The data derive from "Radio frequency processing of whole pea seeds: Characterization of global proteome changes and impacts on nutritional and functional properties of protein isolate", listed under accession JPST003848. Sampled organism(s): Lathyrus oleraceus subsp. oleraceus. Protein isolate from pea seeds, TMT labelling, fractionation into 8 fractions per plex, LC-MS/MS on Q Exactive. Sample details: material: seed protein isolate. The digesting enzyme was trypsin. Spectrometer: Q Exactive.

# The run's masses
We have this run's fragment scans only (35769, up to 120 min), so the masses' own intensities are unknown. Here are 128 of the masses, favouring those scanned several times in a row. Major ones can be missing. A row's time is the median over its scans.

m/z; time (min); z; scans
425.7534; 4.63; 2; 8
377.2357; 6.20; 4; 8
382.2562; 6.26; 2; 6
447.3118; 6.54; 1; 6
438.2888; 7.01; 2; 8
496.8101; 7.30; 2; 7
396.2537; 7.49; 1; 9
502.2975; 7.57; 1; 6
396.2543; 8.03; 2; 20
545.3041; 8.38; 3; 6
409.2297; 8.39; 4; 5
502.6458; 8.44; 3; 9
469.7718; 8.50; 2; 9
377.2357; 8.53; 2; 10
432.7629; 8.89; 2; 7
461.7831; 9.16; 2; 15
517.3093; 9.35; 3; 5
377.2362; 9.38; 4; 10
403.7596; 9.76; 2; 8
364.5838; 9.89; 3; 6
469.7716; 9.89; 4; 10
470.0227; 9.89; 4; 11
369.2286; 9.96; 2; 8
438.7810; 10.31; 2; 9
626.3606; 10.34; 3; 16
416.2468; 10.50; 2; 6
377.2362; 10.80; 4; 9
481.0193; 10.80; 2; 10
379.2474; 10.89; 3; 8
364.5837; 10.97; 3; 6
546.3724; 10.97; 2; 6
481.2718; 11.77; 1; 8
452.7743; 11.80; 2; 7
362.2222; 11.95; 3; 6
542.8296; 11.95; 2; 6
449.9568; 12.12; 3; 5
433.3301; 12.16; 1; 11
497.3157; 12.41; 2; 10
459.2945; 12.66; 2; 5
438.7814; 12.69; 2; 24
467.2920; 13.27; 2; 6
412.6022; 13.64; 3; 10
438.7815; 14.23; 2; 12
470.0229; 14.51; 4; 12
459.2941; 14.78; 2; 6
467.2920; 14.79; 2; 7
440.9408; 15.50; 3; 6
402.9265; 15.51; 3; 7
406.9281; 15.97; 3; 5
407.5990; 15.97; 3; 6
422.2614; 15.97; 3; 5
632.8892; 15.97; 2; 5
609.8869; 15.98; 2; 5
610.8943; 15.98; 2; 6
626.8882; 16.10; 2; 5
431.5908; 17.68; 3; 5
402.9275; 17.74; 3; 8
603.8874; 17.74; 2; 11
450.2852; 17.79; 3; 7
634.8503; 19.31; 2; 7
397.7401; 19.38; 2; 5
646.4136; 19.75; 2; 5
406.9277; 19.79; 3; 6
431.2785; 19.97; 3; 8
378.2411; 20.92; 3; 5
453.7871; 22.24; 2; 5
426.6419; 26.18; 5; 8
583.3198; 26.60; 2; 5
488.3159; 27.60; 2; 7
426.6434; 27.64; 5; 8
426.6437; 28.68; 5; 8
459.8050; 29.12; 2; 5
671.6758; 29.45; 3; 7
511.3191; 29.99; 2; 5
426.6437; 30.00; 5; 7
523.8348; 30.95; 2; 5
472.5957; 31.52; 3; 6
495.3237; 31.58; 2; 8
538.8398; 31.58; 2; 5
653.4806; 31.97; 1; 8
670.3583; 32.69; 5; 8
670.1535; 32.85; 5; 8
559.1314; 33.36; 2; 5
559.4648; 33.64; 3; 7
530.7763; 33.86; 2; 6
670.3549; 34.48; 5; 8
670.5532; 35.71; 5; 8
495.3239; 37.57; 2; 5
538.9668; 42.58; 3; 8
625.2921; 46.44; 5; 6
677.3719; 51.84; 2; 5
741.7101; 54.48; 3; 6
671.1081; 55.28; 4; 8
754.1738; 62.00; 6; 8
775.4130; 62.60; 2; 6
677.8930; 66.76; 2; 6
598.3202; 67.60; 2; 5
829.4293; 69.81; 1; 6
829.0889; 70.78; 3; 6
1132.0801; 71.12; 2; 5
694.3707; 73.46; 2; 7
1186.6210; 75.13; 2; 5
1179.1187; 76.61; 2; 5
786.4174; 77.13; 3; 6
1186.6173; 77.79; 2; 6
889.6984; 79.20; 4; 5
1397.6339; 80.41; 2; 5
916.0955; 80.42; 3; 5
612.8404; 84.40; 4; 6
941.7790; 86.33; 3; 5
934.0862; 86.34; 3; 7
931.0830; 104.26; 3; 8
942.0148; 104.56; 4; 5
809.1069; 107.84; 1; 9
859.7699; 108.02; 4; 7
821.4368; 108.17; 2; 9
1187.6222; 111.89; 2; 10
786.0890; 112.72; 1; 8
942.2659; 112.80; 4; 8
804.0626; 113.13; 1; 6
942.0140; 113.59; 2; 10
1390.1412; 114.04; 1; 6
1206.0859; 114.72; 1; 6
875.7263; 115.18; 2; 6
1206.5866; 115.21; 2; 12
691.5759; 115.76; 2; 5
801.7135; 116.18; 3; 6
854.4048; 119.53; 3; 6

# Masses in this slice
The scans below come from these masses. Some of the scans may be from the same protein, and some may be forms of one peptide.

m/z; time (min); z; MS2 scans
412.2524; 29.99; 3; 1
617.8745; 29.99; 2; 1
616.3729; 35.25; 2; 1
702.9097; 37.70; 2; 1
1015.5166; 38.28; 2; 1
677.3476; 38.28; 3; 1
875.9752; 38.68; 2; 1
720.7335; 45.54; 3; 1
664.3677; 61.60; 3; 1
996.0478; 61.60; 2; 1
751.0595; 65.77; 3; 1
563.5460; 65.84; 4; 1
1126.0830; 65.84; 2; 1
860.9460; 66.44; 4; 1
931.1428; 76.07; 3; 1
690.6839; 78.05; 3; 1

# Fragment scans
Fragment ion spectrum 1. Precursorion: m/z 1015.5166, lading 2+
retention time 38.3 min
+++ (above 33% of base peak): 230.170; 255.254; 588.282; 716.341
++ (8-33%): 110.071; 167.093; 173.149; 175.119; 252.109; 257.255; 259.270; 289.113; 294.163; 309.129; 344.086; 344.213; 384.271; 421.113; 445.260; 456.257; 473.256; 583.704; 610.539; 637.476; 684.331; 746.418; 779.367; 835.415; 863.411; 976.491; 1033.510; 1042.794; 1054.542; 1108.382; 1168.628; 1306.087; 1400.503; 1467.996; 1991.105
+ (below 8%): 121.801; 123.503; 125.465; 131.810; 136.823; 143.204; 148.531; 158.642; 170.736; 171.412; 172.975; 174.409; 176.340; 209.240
Assignments: 175.119 -> y1+, 746.418 -> y7+, 1054.542 -> y10+, 344.213 -> b1+, 473.256 -> b2+, 588.282 -> b3+, 716.341 -> b5+, 863.411 -> b6+, 976.491 -> b7+, 1033.510 -> b8+, 456.257 -> y4-NH3+, 684.331 -> b11-H2O++, 445.260 -> a2+, 835.415 -> a6+, 252.109 -> int HN, 309.129 -> int GHN, 110.071 -> imm. H, 230.170 -> tag ion
First choice: [TMT6plex]-NEDAGFIGHNTATNIAR - confident, 99%

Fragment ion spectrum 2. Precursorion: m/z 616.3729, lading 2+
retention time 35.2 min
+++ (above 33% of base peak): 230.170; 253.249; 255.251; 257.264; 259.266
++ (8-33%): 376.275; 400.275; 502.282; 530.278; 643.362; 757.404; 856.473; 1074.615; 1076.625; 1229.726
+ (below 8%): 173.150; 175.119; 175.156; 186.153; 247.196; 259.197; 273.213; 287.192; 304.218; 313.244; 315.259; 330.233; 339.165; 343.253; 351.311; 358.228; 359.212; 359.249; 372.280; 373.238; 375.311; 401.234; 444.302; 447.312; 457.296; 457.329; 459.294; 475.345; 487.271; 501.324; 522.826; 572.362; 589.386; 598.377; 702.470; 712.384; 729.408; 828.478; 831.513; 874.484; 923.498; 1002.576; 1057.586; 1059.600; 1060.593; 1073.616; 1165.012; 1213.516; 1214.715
Assignments: 376.275 -> y1+, 475.345 -> y2+, 589.386 -> y3+, 702.470 -> y4+, 831.513 -> y5+, 287.192 -> b1+, 401.234 -> b2+, 530.278 -> b3+, 643.362 -> b4+, 757.404 -> b5+, 856.473 -> b6+, 359.249 -> y1-NH3+, 572.362 -> y3-NH3+, 259.197 -> a1+, 373.238 -> a2+, 502.282 -> a3+, 729.408 -> a5+, 828.478 -> a6+, 230.170 -> tag ion
First choice: [TMT6plex]-GNELNVK[TMT6plex] - confident, 99%

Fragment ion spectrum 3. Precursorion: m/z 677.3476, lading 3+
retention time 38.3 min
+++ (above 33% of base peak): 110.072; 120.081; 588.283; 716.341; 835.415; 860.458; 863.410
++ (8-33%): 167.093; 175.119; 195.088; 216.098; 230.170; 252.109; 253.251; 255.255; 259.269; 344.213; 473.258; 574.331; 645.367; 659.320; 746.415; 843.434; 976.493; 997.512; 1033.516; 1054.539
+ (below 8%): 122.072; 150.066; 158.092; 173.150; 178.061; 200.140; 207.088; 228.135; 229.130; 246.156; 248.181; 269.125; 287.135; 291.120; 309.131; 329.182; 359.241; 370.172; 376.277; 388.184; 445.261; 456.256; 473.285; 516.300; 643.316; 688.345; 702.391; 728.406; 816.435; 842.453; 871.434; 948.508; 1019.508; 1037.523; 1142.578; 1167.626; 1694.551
Same neutral mass as scan 1, in a different charge state and at about the same time. The peaks in common include that scan's b3+, b5+, b6+, b7+, b8+, y1+, y7+ and y10+.
Assignments: 175.119 -> y1+, 246.156 -> y2+, 359.241 -> y3+, 473.285 -> y4+, 574.331 -> y5+, 645.367 -> y6+, 746.415 -> y7+, 860.458 -> y8+, 997.512 -> y9+, 1054.539 -> y10+, 1167.626 -> y11+, 344.213 -> b1+, 473.258 -> b2+, 588.283 -> b3+, 659.320 -> b4+, 716.341 -> b5+, 863.410 -> b6+, 976.493 -> b7+, 1033.516 -> b8+, 158.092 -> y1-NH3+, 229.130 -> y2-NH3+, 456.256 -> y4-NH3+, 728.406 -> y7-H2O+, 842.453 -> y8-H2O+, 843.434 -> y8-NH3+, 445.261 -> a2+, 688.345 -> a5+, 835.415 -> a6+, 167.093 -> int GH-CO, 195.088 -> int GH, 200.140 -> int NI-CO, 216.098 -> int NT, 228.135 -> int NI, 252.109 -> int HN, 269.125 -> int NTA-H2O, 287.135 -> int NTA, 309.131 -> int GHN, 329.182 -> int TNI, 388.184 -> int NTAT, 110.072 -> imm. H, 120.081 -> imm. F, 230.170 -> tag ion
First choice: [TMT6plex]-NEDAGFIGHNTATNIAR - confident, 99%

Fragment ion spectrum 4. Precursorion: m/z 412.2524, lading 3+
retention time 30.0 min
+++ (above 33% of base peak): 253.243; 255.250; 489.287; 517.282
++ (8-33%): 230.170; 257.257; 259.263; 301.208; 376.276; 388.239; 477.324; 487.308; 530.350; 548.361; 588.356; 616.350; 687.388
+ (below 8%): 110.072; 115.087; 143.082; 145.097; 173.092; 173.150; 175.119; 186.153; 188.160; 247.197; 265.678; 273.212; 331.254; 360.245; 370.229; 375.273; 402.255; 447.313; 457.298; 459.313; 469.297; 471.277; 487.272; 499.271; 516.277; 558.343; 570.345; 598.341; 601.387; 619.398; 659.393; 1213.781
Assignments: 376.276 -> y1+, 477.324 -> y2+, 548.361 -> y3+, 619.398 -> y4+, 301.208 -> b1+, 388.239 -> b2+, 517.282 -> b3+, 616.350 -> b4+, 687.388 -> b5+, 459.313 -> y2-H2O+, 530.350 -> y3-H2O+, 265.678 -> y3-H2O++, 601.387 -> y4-H2O+, 370.229 -> b2-H2O+, 499.271 -> b3-H2O+, 598.341 -> b4-H2O+, 273.212 -> a1+, 360.245 -> a2+, 489.287 -> a3+, 588.356 -> a4+, 659.393 -> a5+, 115.087 -> int AA-CO, 143.082 -> int AA, 145.097 -> int AT-CO, 173.092 -> int AT, 230.170 -> tag ion
First choice: [TMT6plex]-ASEVAATK[TMT6plex] - confident, 99%

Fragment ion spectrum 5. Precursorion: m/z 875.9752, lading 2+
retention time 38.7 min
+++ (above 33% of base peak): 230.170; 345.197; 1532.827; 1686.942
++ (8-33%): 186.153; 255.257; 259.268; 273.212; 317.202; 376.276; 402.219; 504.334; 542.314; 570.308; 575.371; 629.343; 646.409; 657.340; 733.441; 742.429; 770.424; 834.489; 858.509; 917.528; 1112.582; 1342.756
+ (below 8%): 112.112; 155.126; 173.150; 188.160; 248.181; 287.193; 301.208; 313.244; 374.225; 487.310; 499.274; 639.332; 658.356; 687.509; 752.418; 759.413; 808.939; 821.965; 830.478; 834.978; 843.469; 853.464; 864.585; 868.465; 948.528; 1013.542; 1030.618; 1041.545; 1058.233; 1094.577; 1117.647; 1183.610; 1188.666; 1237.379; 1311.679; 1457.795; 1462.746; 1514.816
Assignments: 376.276 -> y1+, 504.334 -> y2+, 575.371 -> y3+, 646.409 -> y4+, 733.441 -> y5+, 834.489 -> y6+, 345.197 -> b1+, 402.219 -> b2+, 499.274 -> b3+, 570.308 -> b4+, 657.340 -> b5+, 770.424 -> b6+, 487.310 -> y2-NH3+, 917.528 -> y7-CH4SO+, 1117.647 -> y9-CH4SO+, 1342.756 -> y12-CH4SO+, 639.332 -> b5-H2O+, 752.418 -> b6-H2O+, 853.464 -> b7-CH4SO+, 1041.545 -> b9-CH4SO+, 1112.582 -> b10-CH4SO+, 1183.610 -> b11-CH4SO+, 1311.679 -> b12-CH4SO+, 317.202 -> a1+, 374.225 -> a2+, 542.314 -> a4+, 629.343 -> a5+, 742.429 -> a6+, 230.170 -> tag ion
First choice: [TMT6plex]-DGPASLM[Oxidation]TSAAQK[TMT6plex] - confident, 99%

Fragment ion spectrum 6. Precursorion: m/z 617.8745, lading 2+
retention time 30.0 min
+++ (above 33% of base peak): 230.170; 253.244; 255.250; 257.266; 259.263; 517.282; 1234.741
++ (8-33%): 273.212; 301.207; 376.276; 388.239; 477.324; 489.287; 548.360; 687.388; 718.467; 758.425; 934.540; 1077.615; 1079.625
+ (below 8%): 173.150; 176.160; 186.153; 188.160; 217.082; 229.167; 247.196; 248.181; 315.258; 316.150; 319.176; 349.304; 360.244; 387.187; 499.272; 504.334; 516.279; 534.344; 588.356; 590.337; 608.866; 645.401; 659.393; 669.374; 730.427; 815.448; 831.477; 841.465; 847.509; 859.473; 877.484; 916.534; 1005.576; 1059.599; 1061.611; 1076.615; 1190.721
The same neutral mass as scan 4, in a different charge state and at about the same time. Recurring here: that scan's b1+, b2+, b3+, b5+, y1+, y2+ and y3+.
Assignments: 376.276 -> y1+, 477.324 -> y2+, 548.360 -> y3+, 718.467 -> y5+, 847.509 -> y6+, 934.540 -> y7+, 301.207 -> b1+, 388.239 -> b2+, 517.282 -> b3+, 687.388 -> b5+, 758.425 -> b6+, 859.473 -> b7+, 916.534 -> y7-H2O+, 499.272 -> b3-H2O+, 669.374 -> b5-H2O+, 841.465 -> b7-H2O+, 273.212 -> a1+, 360.244 -> a2+, 489.287 -> a3+, 659.393 -> a5+, 730.427 -> a6+, 831.477 -> a7+, 608.866 -> parent-H2O++, 1234.741 -> parent+, 316.150 -> int SEV, 387.187 -> int SEVA, 230.170 -> tag ion
First choice: [TMT6plex]-ASEVAATK[TMT6plex] - confident, 99%

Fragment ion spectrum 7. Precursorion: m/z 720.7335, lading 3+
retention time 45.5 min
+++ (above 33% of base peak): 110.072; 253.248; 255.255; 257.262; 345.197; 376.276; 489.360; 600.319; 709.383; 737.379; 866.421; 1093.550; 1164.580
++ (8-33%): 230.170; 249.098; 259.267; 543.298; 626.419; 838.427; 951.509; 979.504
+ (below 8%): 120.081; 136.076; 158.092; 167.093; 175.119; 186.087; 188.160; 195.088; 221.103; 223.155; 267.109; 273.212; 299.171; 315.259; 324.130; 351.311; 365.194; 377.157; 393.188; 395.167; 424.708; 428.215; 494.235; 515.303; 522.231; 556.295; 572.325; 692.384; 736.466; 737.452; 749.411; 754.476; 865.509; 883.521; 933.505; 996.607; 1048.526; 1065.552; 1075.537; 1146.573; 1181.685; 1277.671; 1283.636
Assignments: 376.276 -> y1+, 489.360 -> y2+, 626.419 -> y3+, 754.476 -> y4+, 883.521 -> y5+, 996.607 -> y6+, 1181.685 -> y8+, 345.197 -> b1+, 543.298 -> b3+, 600.319 -> b4+, 737.379 -> b5+, 866.421 -> b6+, 979.504 -> b7+, 1093.550 -> b8+, 1164.580 -> b9+, 1277.671 -> b10+, 736.466 -> y4-H2O+, 737.452 -> y4-NH3+, 865.509 -> y5-H2O+, 424.708 -> b6-H2O++, 1075.537 -> b8-H2O+, 1146.573 -> b9-H2O+, 515.303 -> a3+, 572.325 -> a4+, 709.383 -> a5+, 838.427 -> a6+, 951.509 -> a7+, 1065.552 -> a8+, 158.092 -> int NA-CO, 167.093 -> int GH-CO, 186.087 -> int NA, 195.088 -> int GH, 249.098 -> int HE-H2O, 267.109 -> int HE, 299.171 -> int INA, 324.130 -> int GHE, 377.157 -> int EQH-H2O, 393.188 -> int PTGH, 395.167 -> int EQH, 428.215 -> int EINA, 494.235 -> int HEIN, 522.231 -> int PTGHE, 110.072 -> imm. H, 230.170 -> tag ion
First choice: [TMT6plex]-DPTGHEINALEQHIK[TMT6plex] - confident, 99%

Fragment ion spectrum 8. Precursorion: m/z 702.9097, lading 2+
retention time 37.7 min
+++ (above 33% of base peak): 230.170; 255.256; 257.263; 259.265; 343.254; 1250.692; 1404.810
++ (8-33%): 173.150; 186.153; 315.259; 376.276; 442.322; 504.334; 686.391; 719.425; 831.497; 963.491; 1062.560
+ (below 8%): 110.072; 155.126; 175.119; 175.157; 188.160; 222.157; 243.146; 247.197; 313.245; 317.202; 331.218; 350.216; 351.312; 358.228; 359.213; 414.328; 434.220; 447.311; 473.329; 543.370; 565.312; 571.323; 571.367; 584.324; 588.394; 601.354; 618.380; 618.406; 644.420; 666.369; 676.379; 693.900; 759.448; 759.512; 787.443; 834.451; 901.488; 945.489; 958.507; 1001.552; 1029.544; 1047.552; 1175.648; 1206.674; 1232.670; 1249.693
Assignments: 376.276 -> y1+, 447.311 -> y2+, 504.334 -> y3+, 618.380 -> y4+, 719.425 -> y5+, 834.451 -> y6+, 963.491 -> y7+, 1062.560 -> y8+, 343.254 -> b1+, 442.322 -> b2+, 571.367 -> b3+, 686.391 -> b4+, 787.443 -> b5+, 901.488 -> b6+, 958.507 -> b7+, 1029.544 -> b8+, 601.354 -> y4-NH3+, 945.489 -> y7-H2O+, 315.259 -> a1+, 414.328 -> a2+, 543.370 -> a3+, 759.448 -> a5+, 1001.552 -> a8+, 693.900 -> parent-H2O++, 1404.810 -> parent+, 230.170 -> tag ion
First choice: [TMT6plex]-LVEDTNGAK[TMT6plex] - confident, 99%

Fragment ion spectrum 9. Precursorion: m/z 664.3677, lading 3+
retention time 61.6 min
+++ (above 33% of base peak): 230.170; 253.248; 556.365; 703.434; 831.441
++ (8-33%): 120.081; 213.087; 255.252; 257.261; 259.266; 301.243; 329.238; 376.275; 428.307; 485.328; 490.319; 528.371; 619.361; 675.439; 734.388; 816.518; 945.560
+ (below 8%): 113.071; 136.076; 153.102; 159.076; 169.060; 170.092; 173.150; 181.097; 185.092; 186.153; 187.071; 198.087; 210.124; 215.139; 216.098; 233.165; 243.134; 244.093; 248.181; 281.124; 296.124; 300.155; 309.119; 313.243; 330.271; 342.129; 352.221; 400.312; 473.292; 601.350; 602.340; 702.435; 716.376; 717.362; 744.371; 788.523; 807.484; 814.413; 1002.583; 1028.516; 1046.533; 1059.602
Assignments: 376.275 -> y1+, 490.319 -> y2+, 619.361 -> y3+, 734.388 -> y4+, 831.441 -> y5+, 1046.533 -> y8+, 329.238 -> b1+, 428.307 -> b2+, 485.328 -> b3+, 556.365 -> b4+, 703.434 -> b5+, 816.518 -> b6+, 945.560 -> b7+, 1002.583 -> b8+, 1059.602 -> b9+, 473.292 -> y2-NH3+, 601.350 -> y3-H2O+, 602.340 -> y3-NH3+, 716.376 -> y4-H2O+, 717.362 -> y4-NH3+, 814.413 -> y5-NH3+, 1028.516 -> y8-H2O+, 301.243 -> a1+, 400.312 -> a2+, 528.371 -> a4+, 675.439 -> a5+, 788.523 -> a6+, 159.076 -> int GT, 169.060 -> int EG-H2O, 185.092 -> int PD-CO, 187.071 -> int EG, 198.087 -> int GGT-H2O, 213.087 -> int PD, 215.139 -> int LE-CO, 216.098 -> int GGT, 243.134 -> int LE, 244.093 -> int EN, 300.155 -> int LEG, 342.129 -> int PDE, 120.081 -> imm. F, 230.170 -> tag ion
First choice: [TMT6plex]-VVGAFLEGGTPDENK[TMT6plex] - confident, 99%

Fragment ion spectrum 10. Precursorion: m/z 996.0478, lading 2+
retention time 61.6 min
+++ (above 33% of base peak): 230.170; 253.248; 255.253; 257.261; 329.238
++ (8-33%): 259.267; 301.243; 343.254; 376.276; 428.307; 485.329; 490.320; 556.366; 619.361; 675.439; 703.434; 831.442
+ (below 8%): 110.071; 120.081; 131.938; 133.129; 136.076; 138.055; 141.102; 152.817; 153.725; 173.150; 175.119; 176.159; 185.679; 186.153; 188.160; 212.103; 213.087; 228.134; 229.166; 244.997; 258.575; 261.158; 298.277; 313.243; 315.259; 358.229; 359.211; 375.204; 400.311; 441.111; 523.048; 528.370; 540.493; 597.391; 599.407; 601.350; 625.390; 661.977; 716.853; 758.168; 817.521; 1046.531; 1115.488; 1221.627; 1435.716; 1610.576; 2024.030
The same neutral mass as scan 9, at another charge and at about the same time. Recurring here: scan 9's b3+, b4+, b5+, y1+, y2+, y3+, y5+ and y8+.
Assignments: 376.276 -> y1+, 490.320 -> y2+, 619.361 -> y3+, 831.442 -> y5+, 1046.531 -> y8+, 1435.716 -> y11+, 329.238 -> b1+, 428.307 -> b2+, 485.329 -> b3+, 556.366 -> b4+, 703.434 -> b5+, 601.350 -> y3-H2O+, 301.243 -> a1+, 400.311 -> a2+, 528.370 -> a4+, 675.439 -> a5+, 228.134 -> int VGA, 375.204 -> int VGAF, 120.081 -> imm. F, 230.170 -> tag ion
First choice: [TMT6plex]-VVGAFLEGGTPDENK[TMT6plex] - confident, 99%

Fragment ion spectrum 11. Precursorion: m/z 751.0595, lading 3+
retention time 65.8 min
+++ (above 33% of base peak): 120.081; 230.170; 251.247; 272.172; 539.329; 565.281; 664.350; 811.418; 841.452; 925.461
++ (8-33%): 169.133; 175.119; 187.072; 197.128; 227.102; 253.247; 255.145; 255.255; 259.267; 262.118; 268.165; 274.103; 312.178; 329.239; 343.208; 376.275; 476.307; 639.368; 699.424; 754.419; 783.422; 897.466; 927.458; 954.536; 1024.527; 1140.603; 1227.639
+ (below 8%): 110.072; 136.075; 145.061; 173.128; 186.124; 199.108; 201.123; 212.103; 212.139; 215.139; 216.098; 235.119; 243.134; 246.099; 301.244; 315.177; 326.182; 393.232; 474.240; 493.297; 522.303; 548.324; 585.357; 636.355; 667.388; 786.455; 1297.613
Assignments: 175.119 -> y1+, 272.172 -> y2+, 343.208 -> y3+, 539.329 -> y5+, 667.388 -> y6+, 754.419 -> y7+, 841.452 -> y8+, 954.536 -> y9+, 1140.603 -> y11+, 1227.639 -> y12+, 393.232 -> b1+, 565.281 -> b3+, 664.350 -> b4+, 811.418 -> b5+, 925.461 -> b6+, 1024.527 -> b7+, 1297.613 -> b10+, 255.145 -> y2-NH3+, 326.182 -> y3-NH3+, 522.303 -> y5-NH3+, 636.355 -> a4+, 783.422 -> a5+, 897.466 -> a6+, 145.061 -> int SG, 169.133 -> int PV-CO, 173.128 -> int LS-CO, 187.072 -> int GE, 197.128 -> int PV, 201.123 -> int LS, 215.139 -> int EL-CO, 216.098 -> int SQ, 243.134 -> int EL, 262.118 -> int FN, 268.165 -> int PVA, 274.103 -> int SGE, 120.081 -> imm. F, 136.075 -> imm. Y, 230.170 -> tag ion
First choice: [TMT6plex]-YGDVFNVSGELSSQPVAPR - confident, 99%

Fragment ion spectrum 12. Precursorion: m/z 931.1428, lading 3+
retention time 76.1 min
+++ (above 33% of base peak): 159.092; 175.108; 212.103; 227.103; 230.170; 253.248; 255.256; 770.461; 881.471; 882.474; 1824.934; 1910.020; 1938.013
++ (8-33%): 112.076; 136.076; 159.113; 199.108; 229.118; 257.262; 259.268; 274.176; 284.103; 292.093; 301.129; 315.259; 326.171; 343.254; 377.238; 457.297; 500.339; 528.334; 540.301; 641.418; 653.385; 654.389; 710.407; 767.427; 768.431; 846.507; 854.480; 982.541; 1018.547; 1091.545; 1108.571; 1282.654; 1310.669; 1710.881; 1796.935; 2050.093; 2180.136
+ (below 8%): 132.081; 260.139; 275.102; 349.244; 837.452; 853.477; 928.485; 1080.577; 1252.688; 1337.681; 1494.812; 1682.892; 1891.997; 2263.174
Assignments: 846.507 -> b4+, 1018.547 -> b6+, 1310.669 -> b8+, 982.541 -> b14++, 136.076 -> imm. Y, 230.170 -> tag ion
First choice: [TMT6plex]-SK[TMT6plex]GDGDYELVNDVIFDDYLR - tentative, 60%

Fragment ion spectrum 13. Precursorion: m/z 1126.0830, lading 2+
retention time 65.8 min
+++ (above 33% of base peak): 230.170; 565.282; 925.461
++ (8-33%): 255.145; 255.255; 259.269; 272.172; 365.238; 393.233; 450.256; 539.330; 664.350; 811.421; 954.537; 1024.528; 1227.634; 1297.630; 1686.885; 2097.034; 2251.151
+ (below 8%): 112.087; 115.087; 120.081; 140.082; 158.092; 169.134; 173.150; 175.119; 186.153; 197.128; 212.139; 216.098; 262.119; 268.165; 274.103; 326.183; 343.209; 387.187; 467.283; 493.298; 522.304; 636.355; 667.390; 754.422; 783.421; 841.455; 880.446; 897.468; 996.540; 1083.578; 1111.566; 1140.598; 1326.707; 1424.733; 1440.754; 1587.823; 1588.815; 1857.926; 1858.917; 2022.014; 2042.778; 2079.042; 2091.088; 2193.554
The same neutral mass as scan 11, in a different charge state and at about the same time. Shared peaks include that scan's y3+, y5+, y6+, y7+, y8+, y9+, y11+ and y12+.
Assignments: 175.119 -> y1+, 272.172 -> y2+, 343.209 -> y3+, 539.330 -> y5+, 667.390 -> y6+, 754.422 -> y7+, 841.455 -> y8+, 954.537 -> y9+, 1083.578 -> y10+, 1140.598 -> y11+, 1227.634 -> y12+, 1326.707 -> y13+, 1440.754 -> y14+, 1587.823 -> y15+, 1686.885 -> y16+, 1858.917 -> y18+, 393.233 -> b1+, 450.256 -> b2+, 565.282 -> b3+, 664.350 -> b4+, 811.421 -> b5+, 925.461 -> b6+, 1024.528 -> b7+, 1111.566 -> b8+, 1297.630 -> b10+, 158.092 -> y1-NH3+, 255.145 -> y2-NH3+, 326.183 -> y3-NH3+, 522.304 -> y5-NH3+, 365.238 -> a1+, 636.355 -> a4+, 783.421 -> a5+, 897.468 -> a6+, 996.540 -> a7+, 2251.151 -> parent+, 169.134 -> int PV-CO, 197.128 -> int PV, 216.098 -> int SQ, 262.119 -> int FN, 268.165 -> int PVA, 274.103 -> int SGE, 387.187 -> int SGEL, 112.087 -> imm. R-NH3, 120.081 -> imm. F, 230.170 -> tag ion, 1588.815 -> y15+ 13C
First choice: [TMT6plex]-YGDVFNVSGELSSQPVAPR - confident, 99%

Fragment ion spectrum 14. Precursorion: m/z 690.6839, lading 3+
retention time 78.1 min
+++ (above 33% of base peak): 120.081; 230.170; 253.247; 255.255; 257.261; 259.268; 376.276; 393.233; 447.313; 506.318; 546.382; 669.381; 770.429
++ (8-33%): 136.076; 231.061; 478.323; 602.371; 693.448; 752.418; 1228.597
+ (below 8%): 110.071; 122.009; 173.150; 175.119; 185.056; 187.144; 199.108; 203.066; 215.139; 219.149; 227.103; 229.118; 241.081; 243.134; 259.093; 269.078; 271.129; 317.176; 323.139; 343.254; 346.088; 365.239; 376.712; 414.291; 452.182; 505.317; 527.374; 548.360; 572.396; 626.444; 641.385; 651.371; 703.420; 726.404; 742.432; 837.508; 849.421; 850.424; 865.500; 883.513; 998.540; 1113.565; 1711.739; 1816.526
Assignments: 376.276 -> y1+, 447.313 -> y2+, 546.382 -> y3+, 693.448 -> y4+, 393.233 -> b1+, 506.318 -> b2+, 669.381 -> b3+, 770.429 -> b4+, 883.513 -> b5+, 998.540 -> b6+, 1113.565 -> b7+, 1228.597 -> b8+, 651.371 -> b3-H2O+, 752.418 -> b4-H2O+, 865.500 -> b5-H2O+, 365.239 -> a1+, 478.323 -> a2+, 641.385 -> a3+, 742.432 -> a4+, 187.144 -> int TI-CO, 203.066 -> int DD-CO, 215.139 -> int TI, 229.118 -> int ID, 231.061 -> int DD, 346.088 -> int DDD, 120.081 -> imm. F, 136.076 -> imm. Y, 230.170 -> tag ion
First choice: [+229.1629]-YIYTIDDDC[+45.9877]FVAK[+229.1629] - fairly confident, 90%

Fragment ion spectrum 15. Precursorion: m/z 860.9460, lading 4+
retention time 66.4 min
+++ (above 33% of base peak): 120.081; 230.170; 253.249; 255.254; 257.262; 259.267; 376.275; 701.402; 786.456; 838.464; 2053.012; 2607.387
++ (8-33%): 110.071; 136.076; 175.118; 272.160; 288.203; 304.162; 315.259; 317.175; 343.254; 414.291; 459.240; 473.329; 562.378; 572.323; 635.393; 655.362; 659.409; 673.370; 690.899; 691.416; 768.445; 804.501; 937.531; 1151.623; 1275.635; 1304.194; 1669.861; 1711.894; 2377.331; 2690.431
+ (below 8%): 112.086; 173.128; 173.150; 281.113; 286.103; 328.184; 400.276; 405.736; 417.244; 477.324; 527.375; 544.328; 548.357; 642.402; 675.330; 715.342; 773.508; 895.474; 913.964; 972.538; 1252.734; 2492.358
Assignments: 376.275 -> y1+, 477.324 -> y2+, 548.357 -> y3+, 635.393 -> y4+, 895.474 -> y6+, 1252.734 -> y7+, 690.899 -> y8++, 1711.894 -> y11+, 913.964 -> y12++, 2053.012 -> y14+, 459.240 -> b2+, 572.323 -> b3+, 673.370 -> b4+, 786.456 -> b5+, 972.538 -> b6+, 1275.635 -> b9+, 655.362 -> b4-H2O+, 768.445 -> b5-H2O+, 544.328 -> a3+, 230.170 -> tag ion
First choice: [TMT6plex]-DNLTLWTSDIPEDSEDQK[TMT6plex]MESATK[TMT6plex] - fairly confident, 90%

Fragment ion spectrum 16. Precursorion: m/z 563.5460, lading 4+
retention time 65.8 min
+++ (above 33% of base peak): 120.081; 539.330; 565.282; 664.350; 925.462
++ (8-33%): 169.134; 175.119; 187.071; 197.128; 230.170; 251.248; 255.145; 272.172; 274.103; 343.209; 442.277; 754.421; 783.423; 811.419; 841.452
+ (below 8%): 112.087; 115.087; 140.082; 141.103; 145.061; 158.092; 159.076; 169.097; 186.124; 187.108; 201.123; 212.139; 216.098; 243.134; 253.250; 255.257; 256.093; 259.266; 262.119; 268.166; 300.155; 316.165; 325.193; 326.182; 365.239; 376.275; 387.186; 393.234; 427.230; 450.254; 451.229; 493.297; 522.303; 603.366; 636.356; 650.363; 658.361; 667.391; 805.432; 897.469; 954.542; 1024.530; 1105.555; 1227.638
Same neutral mass as scan 11, in a different charge state and at about the same time. The peaks in common include scan 11's y2+, y3+, y5+, y6+, y7+, y8+, y9+ and y12+.
Assignments: 175.119 -> y1+, 272.172 -> y2+, 343.209 -> y3+, 442.277 -> y4+, 539.330 -> y5+, 667.391 -> y6+, 754.421 -> y7+, 841.452 -> y8+, 954.542 -> y9+, 1227.638 -> y12+, 451.229 -> y17++++, 393.234 -> b1+, 450.254 -> b2+, 565.282 -> b3+, 664.350 -> b4+, 811.419 -> b5+, 925.462 -> b6+, 1024.530 -> b7+, 158.092 -> y1-NH3+, 255.145 -> y2-NH3+, 326.182 -> y3-NH3+, 522.303 -> y5-NH3+, 650.363 -> y6-NH3+, 365.239 -> a1+, 636.356 -> a4+, 783.423 -> a5+, 897.469 -> a6+, 141.103 -> int AP-CO, 145.061 -> int SG, 159.076 -> int GE-CO, 169.097 -> int AP, 169.134 -> int PV-CO, 187.071 -> int GE, 187.108 -> int VS, 197.128 -> int PV, 201.123 -> int LS, 216.098 -> int SQ, 243.134 -> int EL, 256.093 -> int SGE-H2O, 262.119 -> int FN, 268.166 -> int PVA, 274.103 -> int SGE, 300.155 -> int GEL, 387.186 -> int SGEL, 112.087 -> imm. R-NH3, 120.081 -> imm. F, 230.170 -> tag ion
First choice: [TMT6plex]-YGDVFNVSGELSSQPVAPR - confident, 99%

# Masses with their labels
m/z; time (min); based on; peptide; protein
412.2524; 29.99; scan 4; [TMT6plex]-ASEVAATK[TMT6plex]; UPTG
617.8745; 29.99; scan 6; [TMT6plex]-ASEVAATK[TMT6plex]; UPTG
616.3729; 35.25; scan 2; [TMT6plex]-GNELNVK[TMT6plex]; 14-3-3 protein 9 (A0A9D4X3V0)
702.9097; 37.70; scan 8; [TMT6plex]-LVEDTNGAK[TMT6plex]; SMP domain-containing protein (A0A9D4X228)
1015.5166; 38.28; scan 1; [TMT6plex]-NEDAGFIGHNTATNIAR; SMP domain-containing protein (A0A9D4X228)
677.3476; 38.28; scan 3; [TMT6plex]-NEDAGFIGHNTATNIAR; SMP domain-containing protein (A0A9D4X228)
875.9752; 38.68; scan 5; [TMT6plex]-DGPASLM[Oxidation]TSAAQK[TMT6plex]; SMP domain-containing protein (A0A9D4X228)
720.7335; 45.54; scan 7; [TMT6plex]-DPTGHEINALEQHIK[TMT6plex]; UPTG
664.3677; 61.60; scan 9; [TMT6plex]-VVGAFLEGGTPDENK[TMT6plex]; Monodehydroascorbate reductase (Q40977)
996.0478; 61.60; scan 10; [TMT6plex]-VVGAFLEGGTPDENK[TMT6plex]; Monodehydroascorbate reductase (Q40977)
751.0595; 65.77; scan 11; [TMT6plex]-YGDVFNVSGELSSQPVAPR; SMP domain-containing protein (A0A9D4X228)
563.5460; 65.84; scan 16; [TMT6plex]-YGDVFNVSGELSSQPVAPR; SMP domain-containing protein (A0A9D4X228)
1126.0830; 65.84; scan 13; [TMT6plex]-YGDVFNVSGELSSQPVAPR; SMP domain-containing protein (A0A9D4X228)
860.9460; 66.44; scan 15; [TMT6plex]-DNLTLWTSDIPEDSEDQK[TMT6plex]MESATK[TMT6plex]; 14-3-3 protein 9 (A0A9D4X3V0)
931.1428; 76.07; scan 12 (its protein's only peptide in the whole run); [TMT6plex]-SK[TMT6plex]GDGDYELVNDVIFDDYLR (uncertain); Malate dehydrogenase [NADP], chloroplastic (P21528), if the peptide is right (rests on one peptide)
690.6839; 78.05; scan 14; [+229.1629]-YIYTIDDDC[+45.9877]FVAK[+229.1629]; UPTG

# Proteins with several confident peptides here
- Scans 1, 3, 5, 8, 11, 13 and 16: 4 peptides of SMP domain-containing protein (KIW84_056655, A0A9D4X228). These scans cover residues 16-34, 53-82 and 111-119 of its 125 residues.
- Scans 2 and 15: 2 peptides of 14-3-3 protein 9 (KIW84_056672, A0A9D4X3V0). These scans cover residues 78-84 and 230-253 of its 263 residues.
- Scans 4, 6, 7 and 14: 3 peptides of Probable UDP-arabinopyranose mutase 1 (UPTG, O04300). These scans cover residues 98-125 and 357-364 of its 364 residues.